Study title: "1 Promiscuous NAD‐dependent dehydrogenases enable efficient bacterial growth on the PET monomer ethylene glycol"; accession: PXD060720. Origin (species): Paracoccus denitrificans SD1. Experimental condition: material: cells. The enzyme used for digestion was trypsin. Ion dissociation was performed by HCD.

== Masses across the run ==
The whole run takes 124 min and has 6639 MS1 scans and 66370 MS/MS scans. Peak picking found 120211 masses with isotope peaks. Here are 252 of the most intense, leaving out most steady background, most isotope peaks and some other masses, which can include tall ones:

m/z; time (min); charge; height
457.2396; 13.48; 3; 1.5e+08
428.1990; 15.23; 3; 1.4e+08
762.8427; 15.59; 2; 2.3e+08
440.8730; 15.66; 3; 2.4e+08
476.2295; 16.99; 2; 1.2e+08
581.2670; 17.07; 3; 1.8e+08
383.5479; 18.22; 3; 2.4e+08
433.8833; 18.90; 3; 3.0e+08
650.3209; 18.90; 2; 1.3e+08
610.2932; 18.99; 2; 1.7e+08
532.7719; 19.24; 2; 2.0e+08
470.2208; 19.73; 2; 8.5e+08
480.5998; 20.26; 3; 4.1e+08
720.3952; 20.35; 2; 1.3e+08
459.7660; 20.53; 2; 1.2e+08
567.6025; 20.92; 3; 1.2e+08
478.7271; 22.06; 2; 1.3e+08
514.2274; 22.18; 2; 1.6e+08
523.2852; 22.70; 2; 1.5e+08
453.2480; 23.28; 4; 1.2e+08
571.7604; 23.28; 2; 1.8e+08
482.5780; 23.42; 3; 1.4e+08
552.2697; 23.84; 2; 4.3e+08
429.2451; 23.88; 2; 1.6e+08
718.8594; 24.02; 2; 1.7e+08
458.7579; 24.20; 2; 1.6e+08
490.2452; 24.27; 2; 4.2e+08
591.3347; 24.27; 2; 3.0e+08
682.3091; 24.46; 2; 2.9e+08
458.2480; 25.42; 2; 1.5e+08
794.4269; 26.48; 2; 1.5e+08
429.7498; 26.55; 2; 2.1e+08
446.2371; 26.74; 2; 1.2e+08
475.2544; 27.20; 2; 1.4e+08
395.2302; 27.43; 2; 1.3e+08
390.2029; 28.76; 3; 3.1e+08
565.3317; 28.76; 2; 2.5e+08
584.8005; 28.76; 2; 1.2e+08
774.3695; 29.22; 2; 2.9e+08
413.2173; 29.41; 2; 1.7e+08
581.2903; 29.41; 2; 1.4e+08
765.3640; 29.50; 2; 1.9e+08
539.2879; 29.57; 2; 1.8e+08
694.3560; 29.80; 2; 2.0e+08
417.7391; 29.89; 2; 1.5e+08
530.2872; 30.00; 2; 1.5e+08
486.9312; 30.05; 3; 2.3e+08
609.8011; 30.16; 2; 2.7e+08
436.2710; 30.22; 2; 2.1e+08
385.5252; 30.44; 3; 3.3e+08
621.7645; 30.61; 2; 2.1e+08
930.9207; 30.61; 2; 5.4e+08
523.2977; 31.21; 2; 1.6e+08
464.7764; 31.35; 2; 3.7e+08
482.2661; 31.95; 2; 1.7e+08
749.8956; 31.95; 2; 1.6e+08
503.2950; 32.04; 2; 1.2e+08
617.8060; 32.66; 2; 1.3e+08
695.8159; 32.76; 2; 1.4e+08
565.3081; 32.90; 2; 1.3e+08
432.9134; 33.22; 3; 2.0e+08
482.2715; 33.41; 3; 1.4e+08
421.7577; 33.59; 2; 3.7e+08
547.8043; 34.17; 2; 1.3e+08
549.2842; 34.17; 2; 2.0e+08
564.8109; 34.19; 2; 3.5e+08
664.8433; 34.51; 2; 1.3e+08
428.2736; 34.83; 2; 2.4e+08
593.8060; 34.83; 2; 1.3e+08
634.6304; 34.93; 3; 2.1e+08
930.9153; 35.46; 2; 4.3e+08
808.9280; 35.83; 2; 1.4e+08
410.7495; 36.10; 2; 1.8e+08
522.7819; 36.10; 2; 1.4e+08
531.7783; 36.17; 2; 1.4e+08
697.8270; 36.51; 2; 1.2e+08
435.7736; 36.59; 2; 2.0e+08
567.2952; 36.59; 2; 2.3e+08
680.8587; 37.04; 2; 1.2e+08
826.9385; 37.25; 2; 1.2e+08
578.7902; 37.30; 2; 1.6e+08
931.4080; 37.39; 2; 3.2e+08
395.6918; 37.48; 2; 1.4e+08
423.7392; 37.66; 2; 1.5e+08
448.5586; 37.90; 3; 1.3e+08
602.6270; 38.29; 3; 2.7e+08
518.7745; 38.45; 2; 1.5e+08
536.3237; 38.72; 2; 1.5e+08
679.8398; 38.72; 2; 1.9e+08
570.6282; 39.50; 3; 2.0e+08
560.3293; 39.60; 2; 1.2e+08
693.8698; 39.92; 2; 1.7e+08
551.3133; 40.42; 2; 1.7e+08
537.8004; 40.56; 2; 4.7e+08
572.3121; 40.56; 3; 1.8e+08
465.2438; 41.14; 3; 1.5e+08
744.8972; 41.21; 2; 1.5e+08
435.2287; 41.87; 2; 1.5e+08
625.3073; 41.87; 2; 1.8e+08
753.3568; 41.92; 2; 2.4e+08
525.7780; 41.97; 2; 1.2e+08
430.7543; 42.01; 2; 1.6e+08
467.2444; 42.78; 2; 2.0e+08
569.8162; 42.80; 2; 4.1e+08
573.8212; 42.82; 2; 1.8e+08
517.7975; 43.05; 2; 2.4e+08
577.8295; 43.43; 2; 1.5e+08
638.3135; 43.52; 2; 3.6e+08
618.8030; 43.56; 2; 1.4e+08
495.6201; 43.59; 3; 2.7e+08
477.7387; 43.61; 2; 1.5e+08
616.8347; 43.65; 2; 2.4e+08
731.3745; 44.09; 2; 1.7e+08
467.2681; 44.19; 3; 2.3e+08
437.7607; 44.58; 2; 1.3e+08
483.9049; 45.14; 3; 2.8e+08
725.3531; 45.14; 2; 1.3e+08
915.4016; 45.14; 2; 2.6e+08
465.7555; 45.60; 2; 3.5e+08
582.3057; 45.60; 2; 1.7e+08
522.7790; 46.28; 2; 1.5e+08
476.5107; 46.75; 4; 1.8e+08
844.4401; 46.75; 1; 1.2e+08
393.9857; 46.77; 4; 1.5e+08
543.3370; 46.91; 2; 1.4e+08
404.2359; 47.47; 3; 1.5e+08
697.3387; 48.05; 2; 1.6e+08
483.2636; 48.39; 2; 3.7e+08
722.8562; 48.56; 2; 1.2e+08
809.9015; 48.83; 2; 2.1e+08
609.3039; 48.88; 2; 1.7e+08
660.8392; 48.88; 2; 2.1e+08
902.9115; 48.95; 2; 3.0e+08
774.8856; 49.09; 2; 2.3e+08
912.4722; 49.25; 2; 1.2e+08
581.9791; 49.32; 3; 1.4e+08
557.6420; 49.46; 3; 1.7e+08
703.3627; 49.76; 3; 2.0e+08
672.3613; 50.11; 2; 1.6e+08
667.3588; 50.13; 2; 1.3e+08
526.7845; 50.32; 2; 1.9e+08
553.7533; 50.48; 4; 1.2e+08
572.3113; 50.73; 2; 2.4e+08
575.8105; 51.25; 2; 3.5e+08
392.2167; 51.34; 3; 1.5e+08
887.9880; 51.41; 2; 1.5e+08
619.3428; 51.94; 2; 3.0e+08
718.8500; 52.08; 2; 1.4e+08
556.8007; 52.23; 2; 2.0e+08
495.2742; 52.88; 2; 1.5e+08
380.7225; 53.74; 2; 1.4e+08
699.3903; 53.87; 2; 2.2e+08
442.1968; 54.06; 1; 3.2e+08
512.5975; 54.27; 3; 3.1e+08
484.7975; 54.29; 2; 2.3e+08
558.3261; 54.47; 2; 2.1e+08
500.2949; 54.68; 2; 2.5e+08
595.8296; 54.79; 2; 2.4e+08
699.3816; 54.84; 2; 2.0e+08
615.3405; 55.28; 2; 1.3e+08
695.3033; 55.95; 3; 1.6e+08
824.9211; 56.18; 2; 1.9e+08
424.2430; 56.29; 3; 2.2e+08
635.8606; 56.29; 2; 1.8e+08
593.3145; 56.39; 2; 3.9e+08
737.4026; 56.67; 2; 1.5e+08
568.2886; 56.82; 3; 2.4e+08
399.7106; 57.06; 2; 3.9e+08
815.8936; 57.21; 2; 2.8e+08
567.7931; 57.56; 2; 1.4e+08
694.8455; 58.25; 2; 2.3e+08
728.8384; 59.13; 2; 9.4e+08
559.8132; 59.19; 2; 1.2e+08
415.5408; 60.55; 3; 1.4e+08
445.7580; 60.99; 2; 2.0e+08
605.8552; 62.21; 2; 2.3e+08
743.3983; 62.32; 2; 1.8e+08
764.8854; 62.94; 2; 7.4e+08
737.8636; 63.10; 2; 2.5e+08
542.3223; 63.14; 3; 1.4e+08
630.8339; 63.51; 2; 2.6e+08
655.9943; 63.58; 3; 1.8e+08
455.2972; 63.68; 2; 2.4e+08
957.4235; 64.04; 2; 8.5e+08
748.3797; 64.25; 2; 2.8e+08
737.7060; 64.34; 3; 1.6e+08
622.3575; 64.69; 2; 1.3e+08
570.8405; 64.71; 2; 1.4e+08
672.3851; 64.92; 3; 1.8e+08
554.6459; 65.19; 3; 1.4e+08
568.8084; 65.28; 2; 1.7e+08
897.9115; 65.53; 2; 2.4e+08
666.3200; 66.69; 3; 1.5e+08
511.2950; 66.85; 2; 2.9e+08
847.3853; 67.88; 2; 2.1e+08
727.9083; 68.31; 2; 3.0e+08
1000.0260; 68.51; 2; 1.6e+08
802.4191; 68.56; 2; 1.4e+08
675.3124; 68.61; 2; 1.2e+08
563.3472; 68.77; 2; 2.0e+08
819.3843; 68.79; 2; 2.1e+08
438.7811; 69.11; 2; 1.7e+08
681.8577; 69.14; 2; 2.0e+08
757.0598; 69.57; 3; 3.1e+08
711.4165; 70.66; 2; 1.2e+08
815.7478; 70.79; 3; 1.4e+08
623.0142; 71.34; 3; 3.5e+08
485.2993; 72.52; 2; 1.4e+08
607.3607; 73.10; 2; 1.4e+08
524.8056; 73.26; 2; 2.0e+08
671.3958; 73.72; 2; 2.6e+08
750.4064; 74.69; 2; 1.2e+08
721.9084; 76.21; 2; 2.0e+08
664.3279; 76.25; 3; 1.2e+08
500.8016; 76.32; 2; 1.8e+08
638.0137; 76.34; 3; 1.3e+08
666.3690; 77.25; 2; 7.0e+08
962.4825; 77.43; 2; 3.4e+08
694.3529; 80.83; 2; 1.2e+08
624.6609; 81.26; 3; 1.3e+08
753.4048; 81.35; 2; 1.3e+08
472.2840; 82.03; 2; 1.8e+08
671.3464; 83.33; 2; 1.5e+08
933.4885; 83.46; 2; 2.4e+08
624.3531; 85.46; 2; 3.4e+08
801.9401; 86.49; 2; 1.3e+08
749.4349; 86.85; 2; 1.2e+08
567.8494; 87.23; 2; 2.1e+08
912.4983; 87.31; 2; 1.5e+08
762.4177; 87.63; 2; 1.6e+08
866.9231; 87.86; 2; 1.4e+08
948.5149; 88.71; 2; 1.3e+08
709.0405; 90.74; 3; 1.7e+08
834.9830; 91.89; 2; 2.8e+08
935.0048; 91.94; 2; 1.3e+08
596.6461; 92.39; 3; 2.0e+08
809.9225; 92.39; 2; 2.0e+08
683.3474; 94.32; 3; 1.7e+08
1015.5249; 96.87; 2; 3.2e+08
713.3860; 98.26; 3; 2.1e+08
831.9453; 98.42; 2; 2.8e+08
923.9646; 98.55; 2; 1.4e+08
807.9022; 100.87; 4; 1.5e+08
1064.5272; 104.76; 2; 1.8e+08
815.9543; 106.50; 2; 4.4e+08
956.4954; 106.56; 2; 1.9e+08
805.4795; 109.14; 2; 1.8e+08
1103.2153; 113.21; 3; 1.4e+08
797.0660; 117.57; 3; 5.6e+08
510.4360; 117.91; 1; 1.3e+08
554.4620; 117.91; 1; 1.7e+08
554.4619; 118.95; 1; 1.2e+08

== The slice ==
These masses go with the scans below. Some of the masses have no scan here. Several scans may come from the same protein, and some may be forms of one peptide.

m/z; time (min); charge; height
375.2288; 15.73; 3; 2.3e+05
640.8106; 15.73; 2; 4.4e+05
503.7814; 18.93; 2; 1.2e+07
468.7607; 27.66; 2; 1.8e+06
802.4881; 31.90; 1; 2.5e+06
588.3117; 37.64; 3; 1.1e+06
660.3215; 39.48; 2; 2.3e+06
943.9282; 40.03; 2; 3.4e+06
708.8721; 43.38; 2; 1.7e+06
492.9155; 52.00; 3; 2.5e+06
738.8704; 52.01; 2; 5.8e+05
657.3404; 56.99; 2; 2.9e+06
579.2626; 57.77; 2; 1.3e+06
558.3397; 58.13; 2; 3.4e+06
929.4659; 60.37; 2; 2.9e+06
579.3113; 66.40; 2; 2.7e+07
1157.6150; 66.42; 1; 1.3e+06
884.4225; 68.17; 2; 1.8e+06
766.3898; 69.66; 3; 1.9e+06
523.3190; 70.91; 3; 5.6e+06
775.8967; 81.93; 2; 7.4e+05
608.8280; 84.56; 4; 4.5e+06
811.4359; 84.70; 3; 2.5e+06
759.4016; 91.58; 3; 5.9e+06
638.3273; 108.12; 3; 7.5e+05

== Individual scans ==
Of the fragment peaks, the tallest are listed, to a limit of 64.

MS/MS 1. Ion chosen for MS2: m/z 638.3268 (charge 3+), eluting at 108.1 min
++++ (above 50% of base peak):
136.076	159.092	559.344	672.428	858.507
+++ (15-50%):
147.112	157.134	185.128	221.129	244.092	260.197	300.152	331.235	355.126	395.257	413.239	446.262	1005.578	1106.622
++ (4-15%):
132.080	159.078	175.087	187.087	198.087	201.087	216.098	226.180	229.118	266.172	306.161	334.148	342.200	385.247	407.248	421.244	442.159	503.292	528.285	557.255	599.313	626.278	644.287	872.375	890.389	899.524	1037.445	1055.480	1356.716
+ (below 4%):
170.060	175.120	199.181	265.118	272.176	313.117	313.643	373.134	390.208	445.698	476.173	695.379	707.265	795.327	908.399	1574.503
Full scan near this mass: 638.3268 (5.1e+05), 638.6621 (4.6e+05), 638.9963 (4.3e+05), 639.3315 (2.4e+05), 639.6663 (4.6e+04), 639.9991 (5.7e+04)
Candidate sequences: unknown

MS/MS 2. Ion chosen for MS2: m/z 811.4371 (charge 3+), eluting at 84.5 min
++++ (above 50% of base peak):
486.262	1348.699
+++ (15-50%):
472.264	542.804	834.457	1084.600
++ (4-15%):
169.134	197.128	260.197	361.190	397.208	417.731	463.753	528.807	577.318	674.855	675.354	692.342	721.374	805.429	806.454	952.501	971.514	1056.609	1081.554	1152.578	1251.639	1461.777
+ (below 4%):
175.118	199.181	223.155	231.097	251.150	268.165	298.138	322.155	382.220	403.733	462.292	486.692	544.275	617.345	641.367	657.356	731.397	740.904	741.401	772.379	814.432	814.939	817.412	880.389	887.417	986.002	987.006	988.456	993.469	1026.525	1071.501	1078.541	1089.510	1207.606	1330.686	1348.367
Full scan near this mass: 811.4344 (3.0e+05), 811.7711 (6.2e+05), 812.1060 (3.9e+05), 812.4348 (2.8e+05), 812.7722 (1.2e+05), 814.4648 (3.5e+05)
Candidate sequences:
#1 RGPAPQNLHIPVAEFLDDTTIK (confidence 99%)
Protein: Ubiquinol-cytochrome c reductase iron-sulfur subunit (petA, P05417)
Matched peaks:
  486.262 b9++
  1348.699 y12+
  834.457 b8+
  542.804 b10++
  1084.600 b10+
  971.514 b9+
  1152.578 y10+
  721.374 b7+
  675.354 y12++ isotope
  674.855 y12++
  417.731 b8++
  1056.609 a10+
  169.134 internal PV-CO
  952.501 y8+
  1461.777 y13+
  361.190 b7++
  197.128 internal PV
  1251.639 y11+
  577.318 y5+
  805.429 y7+
  397.208 internal PVAE
  260.197 y2+
  692.342 y6+
  1330.686 y12-H2O+
  382.220 b4+
  814.939 b15++ isotope
  462.292 y4+
  544.275 internal PVAEF
  251.150 internal LH
  814.432 b15++
  741.401 b14++ isotope
  740.904 b14++
  268.165 internal PVA
  223.155 internal LH-CO
  657.356 internal PVAEFL
  1078.541 b20-NH3++
  986.002 b18++
  731.397 y13++

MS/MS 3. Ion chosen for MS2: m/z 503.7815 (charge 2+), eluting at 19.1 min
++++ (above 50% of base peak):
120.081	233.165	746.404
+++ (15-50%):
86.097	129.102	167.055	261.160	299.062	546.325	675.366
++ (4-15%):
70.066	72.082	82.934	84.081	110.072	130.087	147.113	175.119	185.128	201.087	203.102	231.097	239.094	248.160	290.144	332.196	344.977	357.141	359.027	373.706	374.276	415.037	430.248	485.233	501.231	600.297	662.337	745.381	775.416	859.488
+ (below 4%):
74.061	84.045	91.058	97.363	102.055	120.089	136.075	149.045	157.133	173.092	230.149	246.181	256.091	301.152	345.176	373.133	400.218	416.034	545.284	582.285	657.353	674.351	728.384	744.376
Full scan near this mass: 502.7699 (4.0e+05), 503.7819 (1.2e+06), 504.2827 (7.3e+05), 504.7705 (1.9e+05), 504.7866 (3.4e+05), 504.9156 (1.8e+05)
Candidate sequences: unknown

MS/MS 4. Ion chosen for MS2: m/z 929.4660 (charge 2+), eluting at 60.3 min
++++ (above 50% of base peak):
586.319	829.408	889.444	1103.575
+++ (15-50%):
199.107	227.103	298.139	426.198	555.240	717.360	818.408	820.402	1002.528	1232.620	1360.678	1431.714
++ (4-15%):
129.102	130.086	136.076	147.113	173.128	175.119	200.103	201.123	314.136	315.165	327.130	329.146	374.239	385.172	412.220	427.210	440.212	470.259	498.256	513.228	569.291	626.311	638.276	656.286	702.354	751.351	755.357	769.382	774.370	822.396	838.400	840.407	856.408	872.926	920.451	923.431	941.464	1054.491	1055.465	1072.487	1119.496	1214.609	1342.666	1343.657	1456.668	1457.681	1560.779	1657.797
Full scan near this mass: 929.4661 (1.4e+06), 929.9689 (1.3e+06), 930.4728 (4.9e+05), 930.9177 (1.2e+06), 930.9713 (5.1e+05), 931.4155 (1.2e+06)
Candidate sequences:
#1 LSPEAQETLATMPDNLK (confidence 99%)
Protein: Putative ABC transporter binding protein component (Pden_4603, A1BAX2)
Matched peaks:
  586.319 y5+
  829.408 y15++
  889.444 y8+
  1103.575 y10+
  1232.620 y11+
  818.408 y7+
  227.103 internal PE
  298.139 internal PEA
  1431.714 y13+
  1002.528 y9+
  717.360 y6+
  426.198 internal PEAQ
  1360.678 y12+
  820.402 y15-H2O++
  555.240 internal PEAQE
  199.107 internal PE-CO
  374.239 y3+
  1343.657 y12-NH3+
  569.291 y5-NH3+
  656.286 internal PEAQET
  498.256 b5+
  1657.797 y15+
  626.311 b6+
  755.357 b7+
  440.212 internal PDNL
  314.136 internal SPE
  200.103 internal AQ
  385.172 internal SPEA
  173.128 a2+
  201.123 b2+
  147.113 y1+
  1214.609 y11-H2O+
  327.130 internal PDN
  838.400 b8-H2O+
  856.408 b8+
  872.926 y16++
  329.146 internal EAQ
  129.102 y1-H2O+
  130.086 y1-NH3+
  1342.666 y12-H2O+
  470.259 a5+

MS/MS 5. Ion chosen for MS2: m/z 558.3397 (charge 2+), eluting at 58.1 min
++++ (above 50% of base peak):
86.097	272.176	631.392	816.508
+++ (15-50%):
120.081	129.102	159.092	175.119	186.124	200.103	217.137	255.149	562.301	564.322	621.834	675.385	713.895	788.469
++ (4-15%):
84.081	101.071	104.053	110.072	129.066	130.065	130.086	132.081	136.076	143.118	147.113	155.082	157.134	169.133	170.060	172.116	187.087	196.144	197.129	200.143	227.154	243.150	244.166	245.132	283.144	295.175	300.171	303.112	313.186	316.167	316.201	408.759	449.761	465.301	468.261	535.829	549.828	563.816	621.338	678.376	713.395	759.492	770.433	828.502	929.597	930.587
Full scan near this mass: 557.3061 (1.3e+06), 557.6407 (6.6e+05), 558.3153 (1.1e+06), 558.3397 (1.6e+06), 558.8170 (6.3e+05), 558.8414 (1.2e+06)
Candidate sequences:
#1 WLGKPVFIR (confidence 99%)
Protein: Ubiquinol-cytochrome c reductase iron-sulfur subunit (petA, P05417)
Matched peaks:
  631.392 y5+
  816.508 y7+
  272.176 a2+
  86.097 imm L/I
  159.092 imm W
  186.124 internal GK
  175.119 y1+
  564.322 b5-H2O+
  120.081 imm F
  300.171 b2+
  84.081 imm K-NH3
  549.828 precursor-NH3++
  465.301 y8++
  929.597 y8+
  316.201 y5++
  408.759 y7++
  197.129 internal PV
  169.133 internal PV-CO
  759.492 y6+
  243.150 b4++
  468.261 b4-NH3+

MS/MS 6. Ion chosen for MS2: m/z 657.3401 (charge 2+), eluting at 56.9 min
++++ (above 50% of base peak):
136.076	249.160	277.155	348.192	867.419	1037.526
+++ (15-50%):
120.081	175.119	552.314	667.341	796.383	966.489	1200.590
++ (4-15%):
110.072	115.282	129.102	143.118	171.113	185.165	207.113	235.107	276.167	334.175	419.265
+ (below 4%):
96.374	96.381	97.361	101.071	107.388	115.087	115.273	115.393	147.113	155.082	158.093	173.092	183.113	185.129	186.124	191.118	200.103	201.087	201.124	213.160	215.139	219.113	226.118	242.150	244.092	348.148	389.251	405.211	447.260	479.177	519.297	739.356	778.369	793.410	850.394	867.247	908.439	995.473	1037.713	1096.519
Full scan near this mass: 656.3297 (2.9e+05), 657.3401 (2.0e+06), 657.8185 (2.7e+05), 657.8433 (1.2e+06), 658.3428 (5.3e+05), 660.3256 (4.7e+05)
Candidate sequences:
#1 IYAVAEDYLTR (confidence 99%)
Protein: Uncharacterized 14.7 kDa protein in nqo3 5'region (P29909)
Matched peaks:
  1037.526 y9+
  249.160 a2+
  867.419 y7+
  136.076 imm Y
  277.155 b2+
  348.192 b3+
  966.489 y8+
  796.383 y6+
  552.314 y4+
  1200.590 y10+
  667.341 y5+
  175.119 y1+
  235.107 internal YA
  143.118 internal AV-CO
  171.113 internal AV
  207.113 internal YA-CO
  334.175 y5++
  276.167 y2+
  419.265 a4+
  389.251 y3+
  405.211 internal YAVA
  242.150 internal AVA
  778.369 y6-H2O+
  850.394 y7-NH3+
  158.093 y1-NH3+
  447.260 b4+
  215.139 internal LT
  173.092 internal AE-CO
  201.087 internal AE
  479.177 internal AEDY

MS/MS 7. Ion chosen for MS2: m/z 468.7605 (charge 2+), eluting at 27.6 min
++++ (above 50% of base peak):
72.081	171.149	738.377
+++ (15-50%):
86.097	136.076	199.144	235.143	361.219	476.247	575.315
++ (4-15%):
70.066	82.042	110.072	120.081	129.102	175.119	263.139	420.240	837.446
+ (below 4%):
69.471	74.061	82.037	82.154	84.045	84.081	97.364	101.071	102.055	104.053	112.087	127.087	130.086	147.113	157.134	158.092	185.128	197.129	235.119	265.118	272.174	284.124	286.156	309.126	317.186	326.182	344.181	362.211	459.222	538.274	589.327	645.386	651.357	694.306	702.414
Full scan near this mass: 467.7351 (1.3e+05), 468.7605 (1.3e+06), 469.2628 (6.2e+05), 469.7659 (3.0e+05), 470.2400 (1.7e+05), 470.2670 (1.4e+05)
Candidate sequences:
#1 VVYVDSVR (confidence 99%)
Protein: Regulatory protein, IclR (Pden_1070, A1B0Y5)
Matched peaks:
  171.149 a2+
  72.081 imm V
  738.377 y6+
  199.144 b2+
  136.076 imm Y
  476.247 y4+
  575.315 y5+
  361.219 y3+
  235.143 internal VY-CO
  175.119 y1+
  837.446 y7+
  263.139 internal VY
  362.211 b3+
  459.222 y4-NH3+
  158.092 y1-NH3+
  112.087 imm R-NH3

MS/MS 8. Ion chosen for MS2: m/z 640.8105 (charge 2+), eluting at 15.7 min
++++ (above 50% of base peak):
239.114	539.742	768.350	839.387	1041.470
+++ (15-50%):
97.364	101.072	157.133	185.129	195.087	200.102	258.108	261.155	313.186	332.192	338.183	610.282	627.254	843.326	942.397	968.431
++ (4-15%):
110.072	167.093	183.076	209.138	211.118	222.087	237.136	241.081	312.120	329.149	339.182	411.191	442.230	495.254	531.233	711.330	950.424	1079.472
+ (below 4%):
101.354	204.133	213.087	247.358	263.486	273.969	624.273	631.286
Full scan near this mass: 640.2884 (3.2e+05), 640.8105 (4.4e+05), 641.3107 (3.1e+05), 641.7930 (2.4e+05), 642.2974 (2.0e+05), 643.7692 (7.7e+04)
Candidate sequences:
#1 LAQEAGTDYAGGK (confidence 99%)
Protein: Short-chain dehydrogenase/reductase SDR (Pden_4577, A1BAU6)
Matched peaks:
  768.350 y8+
  839.387 y9+
  539.742 y11-H2O++
  968.431 y10+
  101.072 imm Q
  157.133 a2+
  185.129 b2+
  200.102 internal AQ
  261.155 y3+
  313.186 b3+
  332.192 y4+
  258.108 internal QE
  610.282 y6+
  495.254 y5+
  442.230 b4+
  711.330 y7+
  950.424 y10-H2O+
  411.191 y9-H2O++
  204.133 y2+

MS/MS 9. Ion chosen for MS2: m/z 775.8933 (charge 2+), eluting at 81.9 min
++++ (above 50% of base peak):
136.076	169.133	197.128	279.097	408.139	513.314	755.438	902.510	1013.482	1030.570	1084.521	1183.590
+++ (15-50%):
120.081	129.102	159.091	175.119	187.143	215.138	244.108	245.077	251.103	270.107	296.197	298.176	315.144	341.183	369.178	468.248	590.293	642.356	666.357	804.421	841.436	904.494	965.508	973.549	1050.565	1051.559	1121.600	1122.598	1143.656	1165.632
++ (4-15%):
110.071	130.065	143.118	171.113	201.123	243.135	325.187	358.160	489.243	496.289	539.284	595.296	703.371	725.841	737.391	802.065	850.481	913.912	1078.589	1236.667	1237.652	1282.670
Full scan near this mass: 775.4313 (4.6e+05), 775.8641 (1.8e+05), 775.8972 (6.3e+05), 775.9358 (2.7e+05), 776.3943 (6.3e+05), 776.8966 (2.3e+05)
Candidate sequences:
#1 YDELGAFIEPLQR (confidence 99%)
Protein: Regulatory protein, IclR (Pden_1070, A1B0Y5)
Matched peaks:
  1030.570 y9+
  136.076 imm Y
  902.510 y7+
  408.139 b3+
  513.314 y4+
  279.097 b2+
  755.438 y6+
  642.356 y5+
  175.119 y1+
  973.549 y8+
  120.081 imm F
  468.248 internal EPLQ
  251.103 a2+
  1143.656 y10+
  358.160 internal DEL
  496.289 y4-NH3+

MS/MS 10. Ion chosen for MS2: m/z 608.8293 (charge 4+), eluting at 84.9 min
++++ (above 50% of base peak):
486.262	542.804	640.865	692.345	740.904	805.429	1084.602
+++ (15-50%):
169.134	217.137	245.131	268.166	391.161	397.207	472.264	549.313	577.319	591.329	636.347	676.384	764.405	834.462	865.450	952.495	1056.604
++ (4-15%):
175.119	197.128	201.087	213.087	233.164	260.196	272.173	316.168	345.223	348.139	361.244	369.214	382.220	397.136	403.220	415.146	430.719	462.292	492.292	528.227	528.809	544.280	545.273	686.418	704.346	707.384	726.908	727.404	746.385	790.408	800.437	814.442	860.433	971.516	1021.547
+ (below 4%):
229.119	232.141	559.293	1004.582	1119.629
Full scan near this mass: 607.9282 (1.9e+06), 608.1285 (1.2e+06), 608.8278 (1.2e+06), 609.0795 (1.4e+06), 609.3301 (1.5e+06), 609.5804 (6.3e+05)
The same neutral mass as scan 2, at another charge and at about the same time. Recurring here: that scan's b14++, b15++, y2+, y4+, y5+, y6+, y7+ and y8+.
Candidate sequences:
#1 RGPAPQNLHIPVAEFLDDTTIK (confidence 99%)
Protein: Ubiquinol-cytochrome c reductase iron-sulfur subunit (petA, P05417)
Matched peaks:
  692.345 y6+
  542.804 b10++
  486.262 b9++
  740.904 b14++
  1084.602 b10+
  805.429 y7+
  640.865 b12++
  676.384 b13++
  397.207 internal PVAE
  577.319 y5+
  952.495 y8+
  591.329 b11++
  268.166 internal PVA
  1056.604 a10+
  834.462 b8+
  169.134 internal PV-CO
  197.128 internal PV
  814.442 b15++
  462.292 y4+
  201.087 internal AE
  971.516 b9+
  260.196 y2+
  361.244 y3+
  403.220 y7++
  544.280 internal PVAEF
  382.220 b4+
  704.346 b7-NH3+
  229.119 internal LD
Looks chimeric with: MIAPGSFVGVTGASGFIGR (3+), giving y1+ 175.119, y2+ 232.141, b2+ 245.131, b3+ 316.168, y3+ 345.223, y4+ 492.292, y5+ 549.313, y6+ 636.347, y7+ 707.384, y8+ 764.405, b9+ 860.433, y9+ 865.450, y11+ 1021.547

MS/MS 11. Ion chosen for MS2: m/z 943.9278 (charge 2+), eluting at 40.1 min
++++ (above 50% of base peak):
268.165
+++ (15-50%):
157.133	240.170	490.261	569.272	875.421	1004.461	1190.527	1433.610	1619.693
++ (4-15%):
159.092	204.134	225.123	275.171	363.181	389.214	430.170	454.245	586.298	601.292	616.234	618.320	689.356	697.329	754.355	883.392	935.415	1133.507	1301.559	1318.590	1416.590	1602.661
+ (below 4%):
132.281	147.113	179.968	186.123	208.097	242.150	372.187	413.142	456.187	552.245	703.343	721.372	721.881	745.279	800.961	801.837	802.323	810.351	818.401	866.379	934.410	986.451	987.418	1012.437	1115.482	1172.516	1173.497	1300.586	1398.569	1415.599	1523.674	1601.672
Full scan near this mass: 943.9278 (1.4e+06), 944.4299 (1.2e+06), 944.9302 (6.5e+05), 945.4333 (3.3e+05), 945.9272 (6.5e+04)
Candidate sequences: unknown

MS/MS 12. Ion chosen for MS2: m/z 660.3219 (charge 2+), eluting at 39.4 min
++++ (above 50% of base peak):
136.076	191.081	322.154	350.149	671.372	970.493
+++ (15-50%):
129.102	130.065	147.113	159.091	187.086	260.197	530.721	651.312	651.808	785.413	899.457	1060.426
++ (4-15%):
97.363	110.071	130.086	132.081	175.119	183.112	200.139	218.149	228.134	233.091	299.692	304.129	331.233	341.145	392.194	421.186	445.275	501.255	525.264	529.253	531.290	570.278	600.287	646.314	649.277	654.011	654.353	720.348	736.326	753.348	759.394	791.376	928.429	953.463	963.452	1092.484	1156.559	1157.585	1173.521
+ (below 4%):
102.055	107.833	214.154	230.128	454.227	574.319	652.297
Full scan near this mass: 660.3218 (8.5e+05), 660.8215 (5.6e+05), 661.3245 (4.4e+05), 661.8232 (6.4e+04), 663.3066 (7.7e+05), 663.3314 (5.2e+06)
Candidate sequences:
#1 YWANNPENLAK (confidence 99%)
Protein: Putative ABC transporter binding protein component (Pden_4603, A1BAX2)
Matched peaks:
  970.493 y9+
  322.154 a2+
  136.076 imm Y
  671.372 y6+
  350.149 b2+
  159.091 imm W
  899.457 y8+
  147.113 y1+
  129.102 y1-H2O+
  651.808 precursor-NH3++
  785.413 y7+
  651.312 precursor-H2O++
  130.086 y1-NH3+
  200.139 y2-H2O+
  218.149 y2+
  341.145 internal NPE
  421.186 b3+
  445.275 y4+
  953.463 y9-NH3+
  570.278 y10-NH3++
  331.233 y3+
  228.134 internal NL
  525.264 internal PENLA
  649.277 b5+
  1173.521 b10+
  454.227 internal PENL
  102.055 imm E
  574.319 y5+

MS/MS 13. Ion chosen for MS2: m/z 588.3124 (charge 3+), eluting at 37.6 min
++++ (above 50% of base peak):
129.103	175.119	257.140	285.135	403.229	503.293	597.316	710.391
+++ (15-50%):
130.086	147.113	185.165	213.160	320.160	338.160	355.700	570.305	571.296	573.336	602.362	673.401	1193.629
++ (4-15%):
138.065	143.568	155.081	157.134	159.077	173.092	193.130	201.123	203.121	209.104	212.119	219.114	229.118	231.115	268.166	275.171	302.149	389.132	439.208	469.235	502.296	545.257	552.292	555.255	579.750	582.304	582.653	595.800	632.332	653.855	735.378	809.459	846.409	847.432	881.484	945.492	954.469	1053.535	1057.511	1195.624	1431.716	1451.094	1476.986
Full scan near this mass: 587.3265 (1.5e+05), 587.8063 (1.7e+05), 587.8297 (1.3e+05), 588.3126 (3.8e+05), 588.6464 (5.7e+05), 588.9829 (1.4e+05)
Candidate sequences:
#1 HFATLPGTEVHAVQGAK (confidence 99%)
Protein: Chaperone NapD (napD, A1BB87)
Matched peaks:
  597.316 y12++
  285.135 b2+
  257.140 a2+
  710.391 y7+
  129.103 y1-H2O+
  403.229 y4+
  1193.629 y12+
  573.336 y6+
  147.113 y1+
  355.700 y7++
  570.305 b5+
  320.160 internal FAT
  130.086 y1-NH3+
  338.160 b3-H2O+
  201.123 y2-NH3+
  809.459 y8+
  552.292 b5-H2O+
  155.081 internal PG
  173.092 internal AT
  582.304 precursor-H2O+++
  954.469 b9+
  275.171 y3+
  439.208 b4-H2O+
  229.118 internal EV
  209.104 internal HA
  302.149 internal FAT-H2O
  268.166 internal LPG
  502.296 y5+
  1053.535 b10+
  653.855 y13++
  595.800 b11++
  219.114 internal FA
Looks chimeric with: ASDDLAVGGTLR (2+), giving b2+ 159.077, y1+ 175.119, b4+ 389.132, y5+ 503.293, y6+ 602.362, y7+ 673.401

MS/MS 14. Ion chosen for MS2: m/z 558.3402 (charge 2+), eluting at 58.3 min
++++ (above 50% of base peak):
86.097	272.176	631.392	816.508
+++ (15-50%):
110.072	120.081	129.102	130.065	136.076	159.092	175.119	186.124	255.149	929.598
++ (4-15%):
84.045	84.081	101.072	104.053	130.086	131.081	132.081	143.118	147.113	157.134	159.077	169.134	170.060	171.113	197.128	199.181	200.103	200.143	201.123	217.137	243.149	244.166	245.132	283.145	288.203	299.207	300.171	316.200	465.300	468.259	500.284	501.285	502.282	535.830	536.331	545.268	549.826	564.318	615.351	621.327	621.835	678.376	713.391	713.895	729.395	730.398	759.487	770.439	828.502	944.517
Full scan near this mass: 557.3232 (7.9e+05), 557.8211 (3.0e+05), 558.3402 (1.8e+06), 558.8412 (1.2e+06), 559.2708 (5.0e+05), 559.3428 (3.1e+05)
The same precursor as scan 5 and at about the same time. Recurring here: scan 5's b4++, y1+, y5+, y5++, y6+, y7+, y8+ and y8++.
Candidate sequences:
#1 WLGKPVFIR (confidence 99%)
Protein: Ubiquinol-cytochrome c reductase iron-sulfur subunit (petA, P05417)
Matched peaks:
  631.392 y5+
  816.508 y7+
  86.097 imm L/I
  272.176 a2+
  186.124 internal GK
  159.092 imm W
  175.119 y1+
  120.081 imm F
  929.598 y8+
  465.300 y8++
  300.171 b2+
  549.826 precursor-NH3++
  84.081 imm K-NH3
  316.200 y5++
  143.118 internal LG-CO
  171.113 internal LG
  759.487 y6+
  243.149 b4++
  197.128 internal PV
  468.259 b4-NH3+
  288.203 y2+
  299.207 internal LGK
  169.134 internal PV-CO

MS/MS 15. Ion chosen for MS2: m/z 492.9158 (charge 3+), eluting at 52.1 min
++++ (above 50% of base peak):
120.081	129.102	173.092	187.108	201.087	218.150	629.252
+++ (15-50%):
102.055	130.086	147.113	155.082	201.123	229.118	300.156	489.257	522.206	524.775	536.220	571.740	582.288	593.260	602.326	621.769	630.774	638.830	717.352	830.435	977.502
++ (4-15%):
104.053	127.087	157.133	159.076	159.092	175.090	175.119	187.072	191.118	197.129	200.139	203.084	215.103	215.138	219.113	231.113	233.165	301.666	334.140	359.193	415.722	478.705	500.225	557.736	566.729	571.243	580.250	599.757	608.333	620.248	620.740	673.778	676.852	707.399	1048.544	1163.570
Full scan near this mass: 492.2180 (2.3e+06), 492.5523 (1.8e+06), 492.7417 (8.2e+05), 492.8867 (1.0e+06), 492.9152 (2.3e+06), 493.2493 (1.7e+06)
Candidate sequences:
#1 AEIDAFLDSRPDK (confidence 99%)
Protein: Uncharacterized 14.7 kDa protein in nqo3 5'region (P29909)
Matched peaks:
  173.092 a2+
  201.087 b2+
  129.102 y1-H2O+
  120.081 imm F
  717.352 y6+
  147.113 y1+
  830.435 y7+
  130.086 y1-NH3+
  602.326 y5+
  102.055 imm E
  582.288 y10++
  229.118 internal ID
  524.775 y9++
  489.257 y8++
  300.156 internal IDA
  977.502 y8+
  638.830 y11++
  201.123 internal ID-CO
  334.140 internal DAF
  1048.544 y9+
  1163.570 y10+
  191.118 internal AF-CO
  159.076 internal DA-CO
  187.072 internal DA
  415.722 y7++
  359.193 y3+
  301.666 y5++
  219.113 internal AF

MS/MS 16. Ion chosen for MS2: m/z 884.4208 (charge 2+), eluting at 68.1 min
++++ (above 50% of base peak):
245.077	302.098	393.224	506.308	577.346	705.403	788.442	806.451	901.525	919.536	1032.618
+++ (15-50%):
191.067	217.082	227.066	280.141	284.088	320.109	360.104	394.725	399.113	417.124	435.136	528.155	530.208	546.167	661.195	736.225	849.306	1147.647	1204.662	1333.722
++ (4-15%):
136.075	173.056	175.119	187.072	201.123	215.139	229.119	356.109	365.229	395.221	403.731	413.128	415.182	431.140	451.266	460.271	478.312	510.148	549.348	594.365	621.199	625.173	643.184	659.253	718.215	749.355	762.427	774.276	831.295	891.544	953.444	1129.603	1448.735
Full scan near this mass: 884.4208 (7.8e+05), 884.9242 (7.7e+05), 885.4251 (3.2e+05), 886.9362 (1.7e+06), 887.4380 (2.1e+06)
Candidate sequences:
#1 AAHLLAQTILDGEDEDG (confidence 99%)
Protein: Regulatory protein, IclR (Pden_1070, A1B0Y5)
Matched peaks:
  901.525 b9-H2O+
  245.077 internal ED
  506.308 b5+
  806.451 b8+
  788.442 b8-H2O+
  705.403 b7+
  577.346 b6+
  1032.618 b10+
  919.536 b9+
  302.098 y3-H2O+
  393.224 b4+
  417.124 y4-H2O+
  1147.647 b11+
  360.104 internal DED
  546.167 y5-H2O+
  280.141 b3+
  849.306 y8+
  1333.722 b13+
  191.067 y2+
  227.066 internal ED-H2O
  217.082 internal ED-CO
  394.725 b8-H2O++
  1204.662 b12+
  435.136 y4+
  736.225 y7+
  320.109 y3+
  1448.735 b14+
  451.266 b9-H2O++
  173.056 y2-H2O+
  431.140 internal GEDE
  831.295 y8-H2O+
  415.182 internal LDGE
  187.072 internal GE
  365.229 a4+
  403.731 b8++
  229.119 internal LD
  891.544 a9+
  718.215 y7-H2O+
  215.139 internal TI
  478.312 a5+
  201.123 internal LD-CO
  549.348 a6+
  621.199 y6+
  395.221 b8-NH3++
  460.271 b9++

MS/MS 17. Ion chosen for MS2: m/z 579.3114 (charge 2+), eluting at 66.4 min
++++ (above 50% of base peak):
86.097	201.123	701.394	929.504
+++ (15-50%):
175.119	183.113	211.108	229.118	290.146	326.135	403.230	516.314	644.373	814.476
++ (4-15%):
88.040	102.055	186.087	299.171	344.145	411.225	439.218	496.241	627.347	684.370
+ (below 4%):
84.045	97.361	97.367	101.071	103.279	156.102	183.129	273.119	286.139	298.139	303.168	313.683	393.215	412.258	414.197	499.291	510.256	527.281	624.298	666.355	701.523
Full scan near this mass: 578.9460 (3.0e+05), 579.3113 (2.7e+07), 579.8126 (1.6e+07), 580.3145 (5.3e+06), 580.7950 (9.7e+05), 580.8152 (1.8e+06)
Candidate sequences:
#1 EVDLGQLIDR (confidence 99%)
Protein: Ubiquinol-cytochrome c reductase iron-sulfur subunit (petA, P05417)
Matched peaks:
  701.394 y6+
  201.123 a2+
  929.504 y8+
  86.097 imm L/I
  326.135 b3-H2O+
  175.119 y1+
  516.314 y4+
  814.476 y7+
  211.108 b2-H2O+
  229.118 b2+
  403.230 y3+
  290.146 y2+
  644.373 y5+
  344.145 b3+
  299.171 internal LGQ
  102.055 a1+
  684.370 y6-NH3+
  88.040 imm D
  439.218 b4-H2O+
  496.241 b5-H2O+
  627.347 y5-NH3+
  186.087 internal GQ
  84.045 imm E-H2O
  101.071 imm Q
  414.197 internal DLGQ
  273.119 y2-NH3+
  313.683 y5-H2O++
  286.139 internal DLG
  624.298 b6-H2O+
  412.258 internal LGQL
  499.291 y4-NH3+

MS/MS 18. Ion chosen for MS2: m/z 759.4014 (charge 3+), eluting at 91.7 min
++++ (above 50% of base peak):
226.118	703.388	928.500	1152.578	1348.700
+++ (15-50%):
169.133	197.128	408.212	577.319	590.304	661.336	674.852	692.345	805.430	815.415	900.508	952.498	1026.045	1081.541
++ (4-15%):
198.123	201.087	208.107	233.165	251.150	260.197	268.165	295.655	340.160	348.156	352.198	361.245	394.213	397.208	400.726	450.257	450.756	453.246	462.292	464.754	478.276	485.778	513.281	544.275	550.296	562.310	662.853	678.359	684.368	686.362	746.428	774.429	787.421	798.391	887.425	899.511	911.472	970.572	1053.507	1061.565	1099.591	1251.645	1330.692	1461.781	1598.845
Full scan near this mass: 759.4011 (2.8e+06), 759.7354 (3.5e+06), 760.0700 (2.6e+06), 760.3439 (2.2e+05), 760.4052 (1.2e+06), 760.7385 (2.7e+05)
Compared with scan 10, this peptide measures about 156.11 Da lighter. Recurring here: that scan's y2+, y3+, y4+, y5+, y6+, y7+ and y8+. Moved by the same mass, divided by the ion's charge: that scan's b4+ to 226.118 (b3+ here), b8+ to 678.359 (b7+ here), b9+ to 815.415 (b8+ here), b9++ to 408.212 (b8++ here), b10+ to 928.500 (b9+ here).
Candidate sequences:
#1 GPAPQNLHIPVAEFLDDTTIK (confidence 99%)
Protein: Ubiquinol-cytochrome c reductase iron-sulfur subunit (petA, P05417)
Matched peaks:
  1348.700 y12+
  1152.578 y10+
  703.388 internal PQNLHI
  226.118 b3+
  928.500 b9+
  590.304 internal PQNLH
  1026.045 y18++
  952.498 y8+
  674.852 y12++
  692.345 y6+
  805.430 y7+
  815.415 b8+
  169.133 internal PV-CO
  1081.541 y9+
  408.212 b8++
  197.128 internal PV
  577.319 y5+
  661.336 b7-NH3+
  900.508 a9+
  462.292 y4+
  268.165 internal PVA
  1251.645 y11+
  1061.565 y19++
  198.123 a3+
  397.208 internal PVAE
  453.246 internal PQNL
  340.160 internal PQN
  1461.781 y13+
  464.754 b9++
  251.150 internal LH
  787.421 y7-H2O+
  911.472 b9-NH3+
  260.197 y2+
  394.213 y7-H2O++
  678.359 b7+
  798.391 b8-NH3+
  1598.845 y14+
  361.245 y3+
  544.275 internal PVAEF
  662.853 b13++
  478.276 internal NLHI
  684.368 y18+++
  348.156 internal AEF
  208.107 b3-H2O+
  513.281 b10++
  201.087 internal AE
  1330.692 y12-H2O+

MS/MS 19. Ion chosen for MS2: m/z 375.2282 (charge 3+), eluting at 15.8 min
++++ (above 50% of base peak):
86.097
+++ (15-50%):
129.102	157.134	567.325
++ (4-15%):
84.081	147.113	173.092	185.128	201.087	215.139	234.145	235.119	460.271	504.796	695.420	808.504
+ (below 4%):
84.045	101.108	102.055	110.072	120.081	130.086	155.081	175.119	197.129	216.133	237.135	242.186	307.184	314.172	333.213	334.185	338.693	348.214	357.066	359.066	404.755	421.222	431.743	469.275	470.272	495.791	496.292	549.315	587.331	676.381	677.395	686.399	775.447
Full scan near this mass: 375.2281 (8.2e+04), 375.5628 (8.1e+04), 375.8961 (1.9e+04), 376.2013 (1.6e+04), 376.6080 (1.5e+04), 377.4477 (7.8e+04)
Candidate sequences:
#1 IAEIKPHVSK picked at isotope +2 (confidence 99%)
Protein: Putative ABC transporter binding protein component (Pden_4603, A1BAX2)
Matched peaks:
  86.097 imm L/I
  129.102 y1-H2O+
  567.325 y5+
  157.134 a2+
  504.796 y9++
  234.145 y2+
  201.087 internal AE
  460.271 y8-H2O++
  185.128 b2+
  173.092 internal AE-CO
  84.081 imm K-NH3
  147.113 y1+
  235.119 internal PH
  695.420 y6+
  808.504 y7+
  333.213 y3+
  216.133 y2-H2O+
  242.186 internal IK
  404.755 y7++
  130.086 y1-NH3+
  470.272 y4+
  334.185 internal PHV
  549.315 y5-H2O+
  469.275 y8++
  102.055 imm E
  314.172 b3+
  110.072 imm H
  348.214 y6++
  496.292 y9-H2O++ isotope
  84.045 imm E-H2O
  495.791 y9-H2O++
  101.108 imm K
  421.222 internal PHVS
  237.135 internal HV

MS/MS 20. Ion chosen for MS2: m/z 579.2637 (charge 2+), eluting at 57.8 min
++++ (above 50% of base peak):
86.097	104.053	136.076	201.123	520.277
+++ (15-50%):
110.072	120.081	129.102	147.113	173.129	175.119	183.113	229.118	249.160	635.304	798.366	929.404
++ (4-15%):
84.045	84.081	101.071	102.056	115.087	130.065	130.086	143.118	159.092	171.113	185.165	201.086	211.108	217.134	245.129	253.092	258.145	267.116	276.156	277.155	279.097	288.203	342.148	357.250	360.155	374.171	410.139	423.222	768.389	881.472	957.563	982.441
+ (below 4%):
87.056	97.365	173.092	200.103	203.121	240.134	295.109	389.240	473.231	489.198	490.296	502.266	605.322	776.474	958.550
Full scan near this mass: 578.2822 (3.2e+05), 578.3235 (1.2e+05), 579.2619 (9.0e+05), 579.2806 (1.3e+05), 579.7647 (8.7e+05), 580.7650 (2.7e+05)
Candidate sequences:
#1 EVMYDPFEK (confidence 99%)
Protein: Putative ABC transporter binding protein component (Pden_4603, A1BAX2)
Matched peaks:
  201.123 a2+
  520.277 y4+
  104.053 imm M
  136.076 imm Y
  798.366 y6+
  929.404 y7+
  229.118 b2+
  635.304 y5+
  120.081 imm F
  129.102 y1-H2O+
  147.113 y1+
  276.156 y2+
  374.171 internal PFE
  267.116 internal MY-CO
  84.081 imm K-NH3
  211.108 b2-H2O+
  130.086 y1-NH3+
  102.056 a1+
  84.045 imm E-H2O
  342.148 b3-H2O+
  423.222 y3+
  245.129 internal PF
  410.139 internal MYD
  258.145 y2-H2O+
  279.097 internal YD
  360.155 b3+
  217.134 internal PF-CO
  489.198 internal DPFE
  295.109 internal MY
  502.266 y4-H2O+
Looks chimeric with: LYLYDTTLR (2+), giving y1+ 175.119, b2+ 277.155, y2+ 288.203, y4+ 490.296, y5+ 605.322, y6+ 768.389, y7+ 881.472

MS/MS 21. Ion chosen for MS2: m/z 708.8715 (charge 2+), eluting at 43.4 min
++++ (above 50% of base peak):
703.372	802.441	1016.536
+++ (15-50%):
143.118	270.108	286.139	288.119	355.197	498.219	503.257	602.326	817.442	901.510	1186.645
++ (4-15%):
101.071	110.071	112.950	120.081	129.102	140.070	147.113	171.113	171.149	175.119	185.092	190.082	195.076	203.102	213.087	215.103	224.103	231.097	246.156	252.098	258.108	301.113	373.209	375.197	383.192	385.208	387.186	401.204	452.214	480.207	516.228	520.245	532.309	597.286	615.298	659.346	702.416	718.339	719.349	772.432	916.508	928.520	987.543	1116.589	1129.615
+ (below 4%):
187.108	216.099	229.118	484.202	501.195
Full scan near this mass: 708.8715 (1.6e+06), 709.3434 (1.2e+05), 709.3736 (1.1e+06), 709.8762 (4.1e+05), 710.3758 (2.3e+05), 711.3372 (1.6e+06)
Candidate sequences:
#1 ETGIDVVTVQEAR (confidence 99%)
Protein: Putative ABC transporter binding protein component (Pden_4603, A1BAX2)
Matched peaks:
  1016.536 y9+
  802.441 y7+
  703.372 y6+
  901.510 y8+
  498.219 b5-H2O+
  288.119 b3+
  1186.645 y11+
  143.118 internal GI-CO
  286.139 internal GID
  602.326 y5+
  503.257 y4+
  270.108 b3-H2O+
  373.209 a4+
  383.192 b4-H2O+
  175.119 y1+
  246.156 y2+
  213.087 b2-H2O+
  203.102 a2+
  101.071 imm Q
  597.286 b6-H2O+
  231.097 b2+
  387.186 internal TGID
  375.197 y3+
  171.113 internal GI
  615.298 b6+
  258.108 internal QE
  1129.615 y10+
  385.208 internal GIDV
  516.228 b5+
  401.204 b4+
  215.103 internal DV
  187.108 internal DV-CO
  229.118 internal ID

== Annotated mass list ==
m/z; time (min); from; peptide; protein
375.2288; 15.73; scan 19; IAEIKPHVSK picked at isotope +2; Putative ABC transporter binding protein component (A1BAX2)
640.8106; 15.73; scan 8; LAQEAGTDYAGGK; Short-chain dehydrogenase/reductase SDR (A1BAU6)
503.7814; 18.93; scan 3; not assigned; -
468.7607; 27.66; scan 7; VVYVDSVR; Regulatory protein, IclR (A1B0Y5)
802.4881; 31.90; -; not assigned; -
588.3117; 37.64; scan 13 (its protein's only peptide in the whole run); HFATLPGTEVHAVQGAK; napD (rests on one peptide)
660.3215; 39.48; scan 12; YWANNPENLAK; Putative ABC transporter binding protein component (A1BAX2)
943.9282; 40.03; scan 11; not assigned; -
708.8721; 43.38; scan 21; ETGIDVVTVQEAR; Putative ABC transporter binding protein component (A1BAX2)
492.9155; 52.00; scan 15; AEIDAFLDSRPDK; Uncharacterized 14.7 kDa protein in nqo3 5'region (P29909)
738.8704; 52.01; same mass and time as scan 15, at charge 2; AEIDAFLDSRPDK; Uncharacterized 14.7 kDa protein in nqo3 5'region (P29909)
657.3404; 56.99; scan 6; IYAVAEDYLTR; Uncharacterized 14.7 kDa protein in nqo3 5'region (P29909)
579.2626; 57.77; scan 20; EVMYDPFEK; Putative ABC transporter binding protein component (A1BAX2)
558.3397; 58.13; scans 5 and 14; WLGKPVFIR; petA
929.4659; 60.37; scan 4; LSPEAQETLATMPDNLK; Putative ABC transporter binding protein component (A1BAX2)
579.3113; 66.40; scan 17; EVDLGQLIDR; petA
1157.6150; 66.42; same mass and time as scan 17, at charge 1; EVDLGQLIDR; petA
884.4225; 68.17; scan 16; AAHLLAQTILDGEDEDG; Regulatory protein, IclR (A1B0Y5)
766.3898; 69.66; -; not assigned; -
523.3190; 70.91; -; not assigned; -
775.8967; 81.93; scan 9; YDELGAFIEPLQR; Regulatory protein, IclR (A1B0Y5)
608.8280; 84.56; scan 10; RGPAPQNLHIPVAEFLDDTTIK; petA
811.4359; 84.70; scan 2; RGPAPQNLHIPVAEFLDDTTIK; petA
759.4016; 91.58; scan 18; GPAPQNLHIPVAEFLDDTTIK; petA
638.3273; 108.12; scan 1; not assigned; -

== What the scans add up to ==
- Scans 2, 5, 10, 14, 17 and 18: 4 peptides of Ubiquinol-cytochrome c reductase iron-sulfur subunit (petA, P05417). These scans cover residues 71-79, 91-100 and 167-188 of its 190 residues.
- Scans 4, 12, 19, 20 and 21: 5 peptides of Putative ABC transporter binding protein component (Pden_4603, A1BAX2). These scans cover residues 45-66, 108-124, 202-211 and 314-324 of its 358 residues.
- Scans 6 and 15: 2 peptides of Uncharacterized 14.7 kDa protein in nqo3 5'region (P29909). These scans cover residues 75-87 and 90-100 of its 132 residues.
- Scans 7, 9 and 16: 3 peptides of Regulatory protein, IclR (Pden_1070, A1B0Y5). These scans cover residues 59-66 and 176-205 of its 205 residues.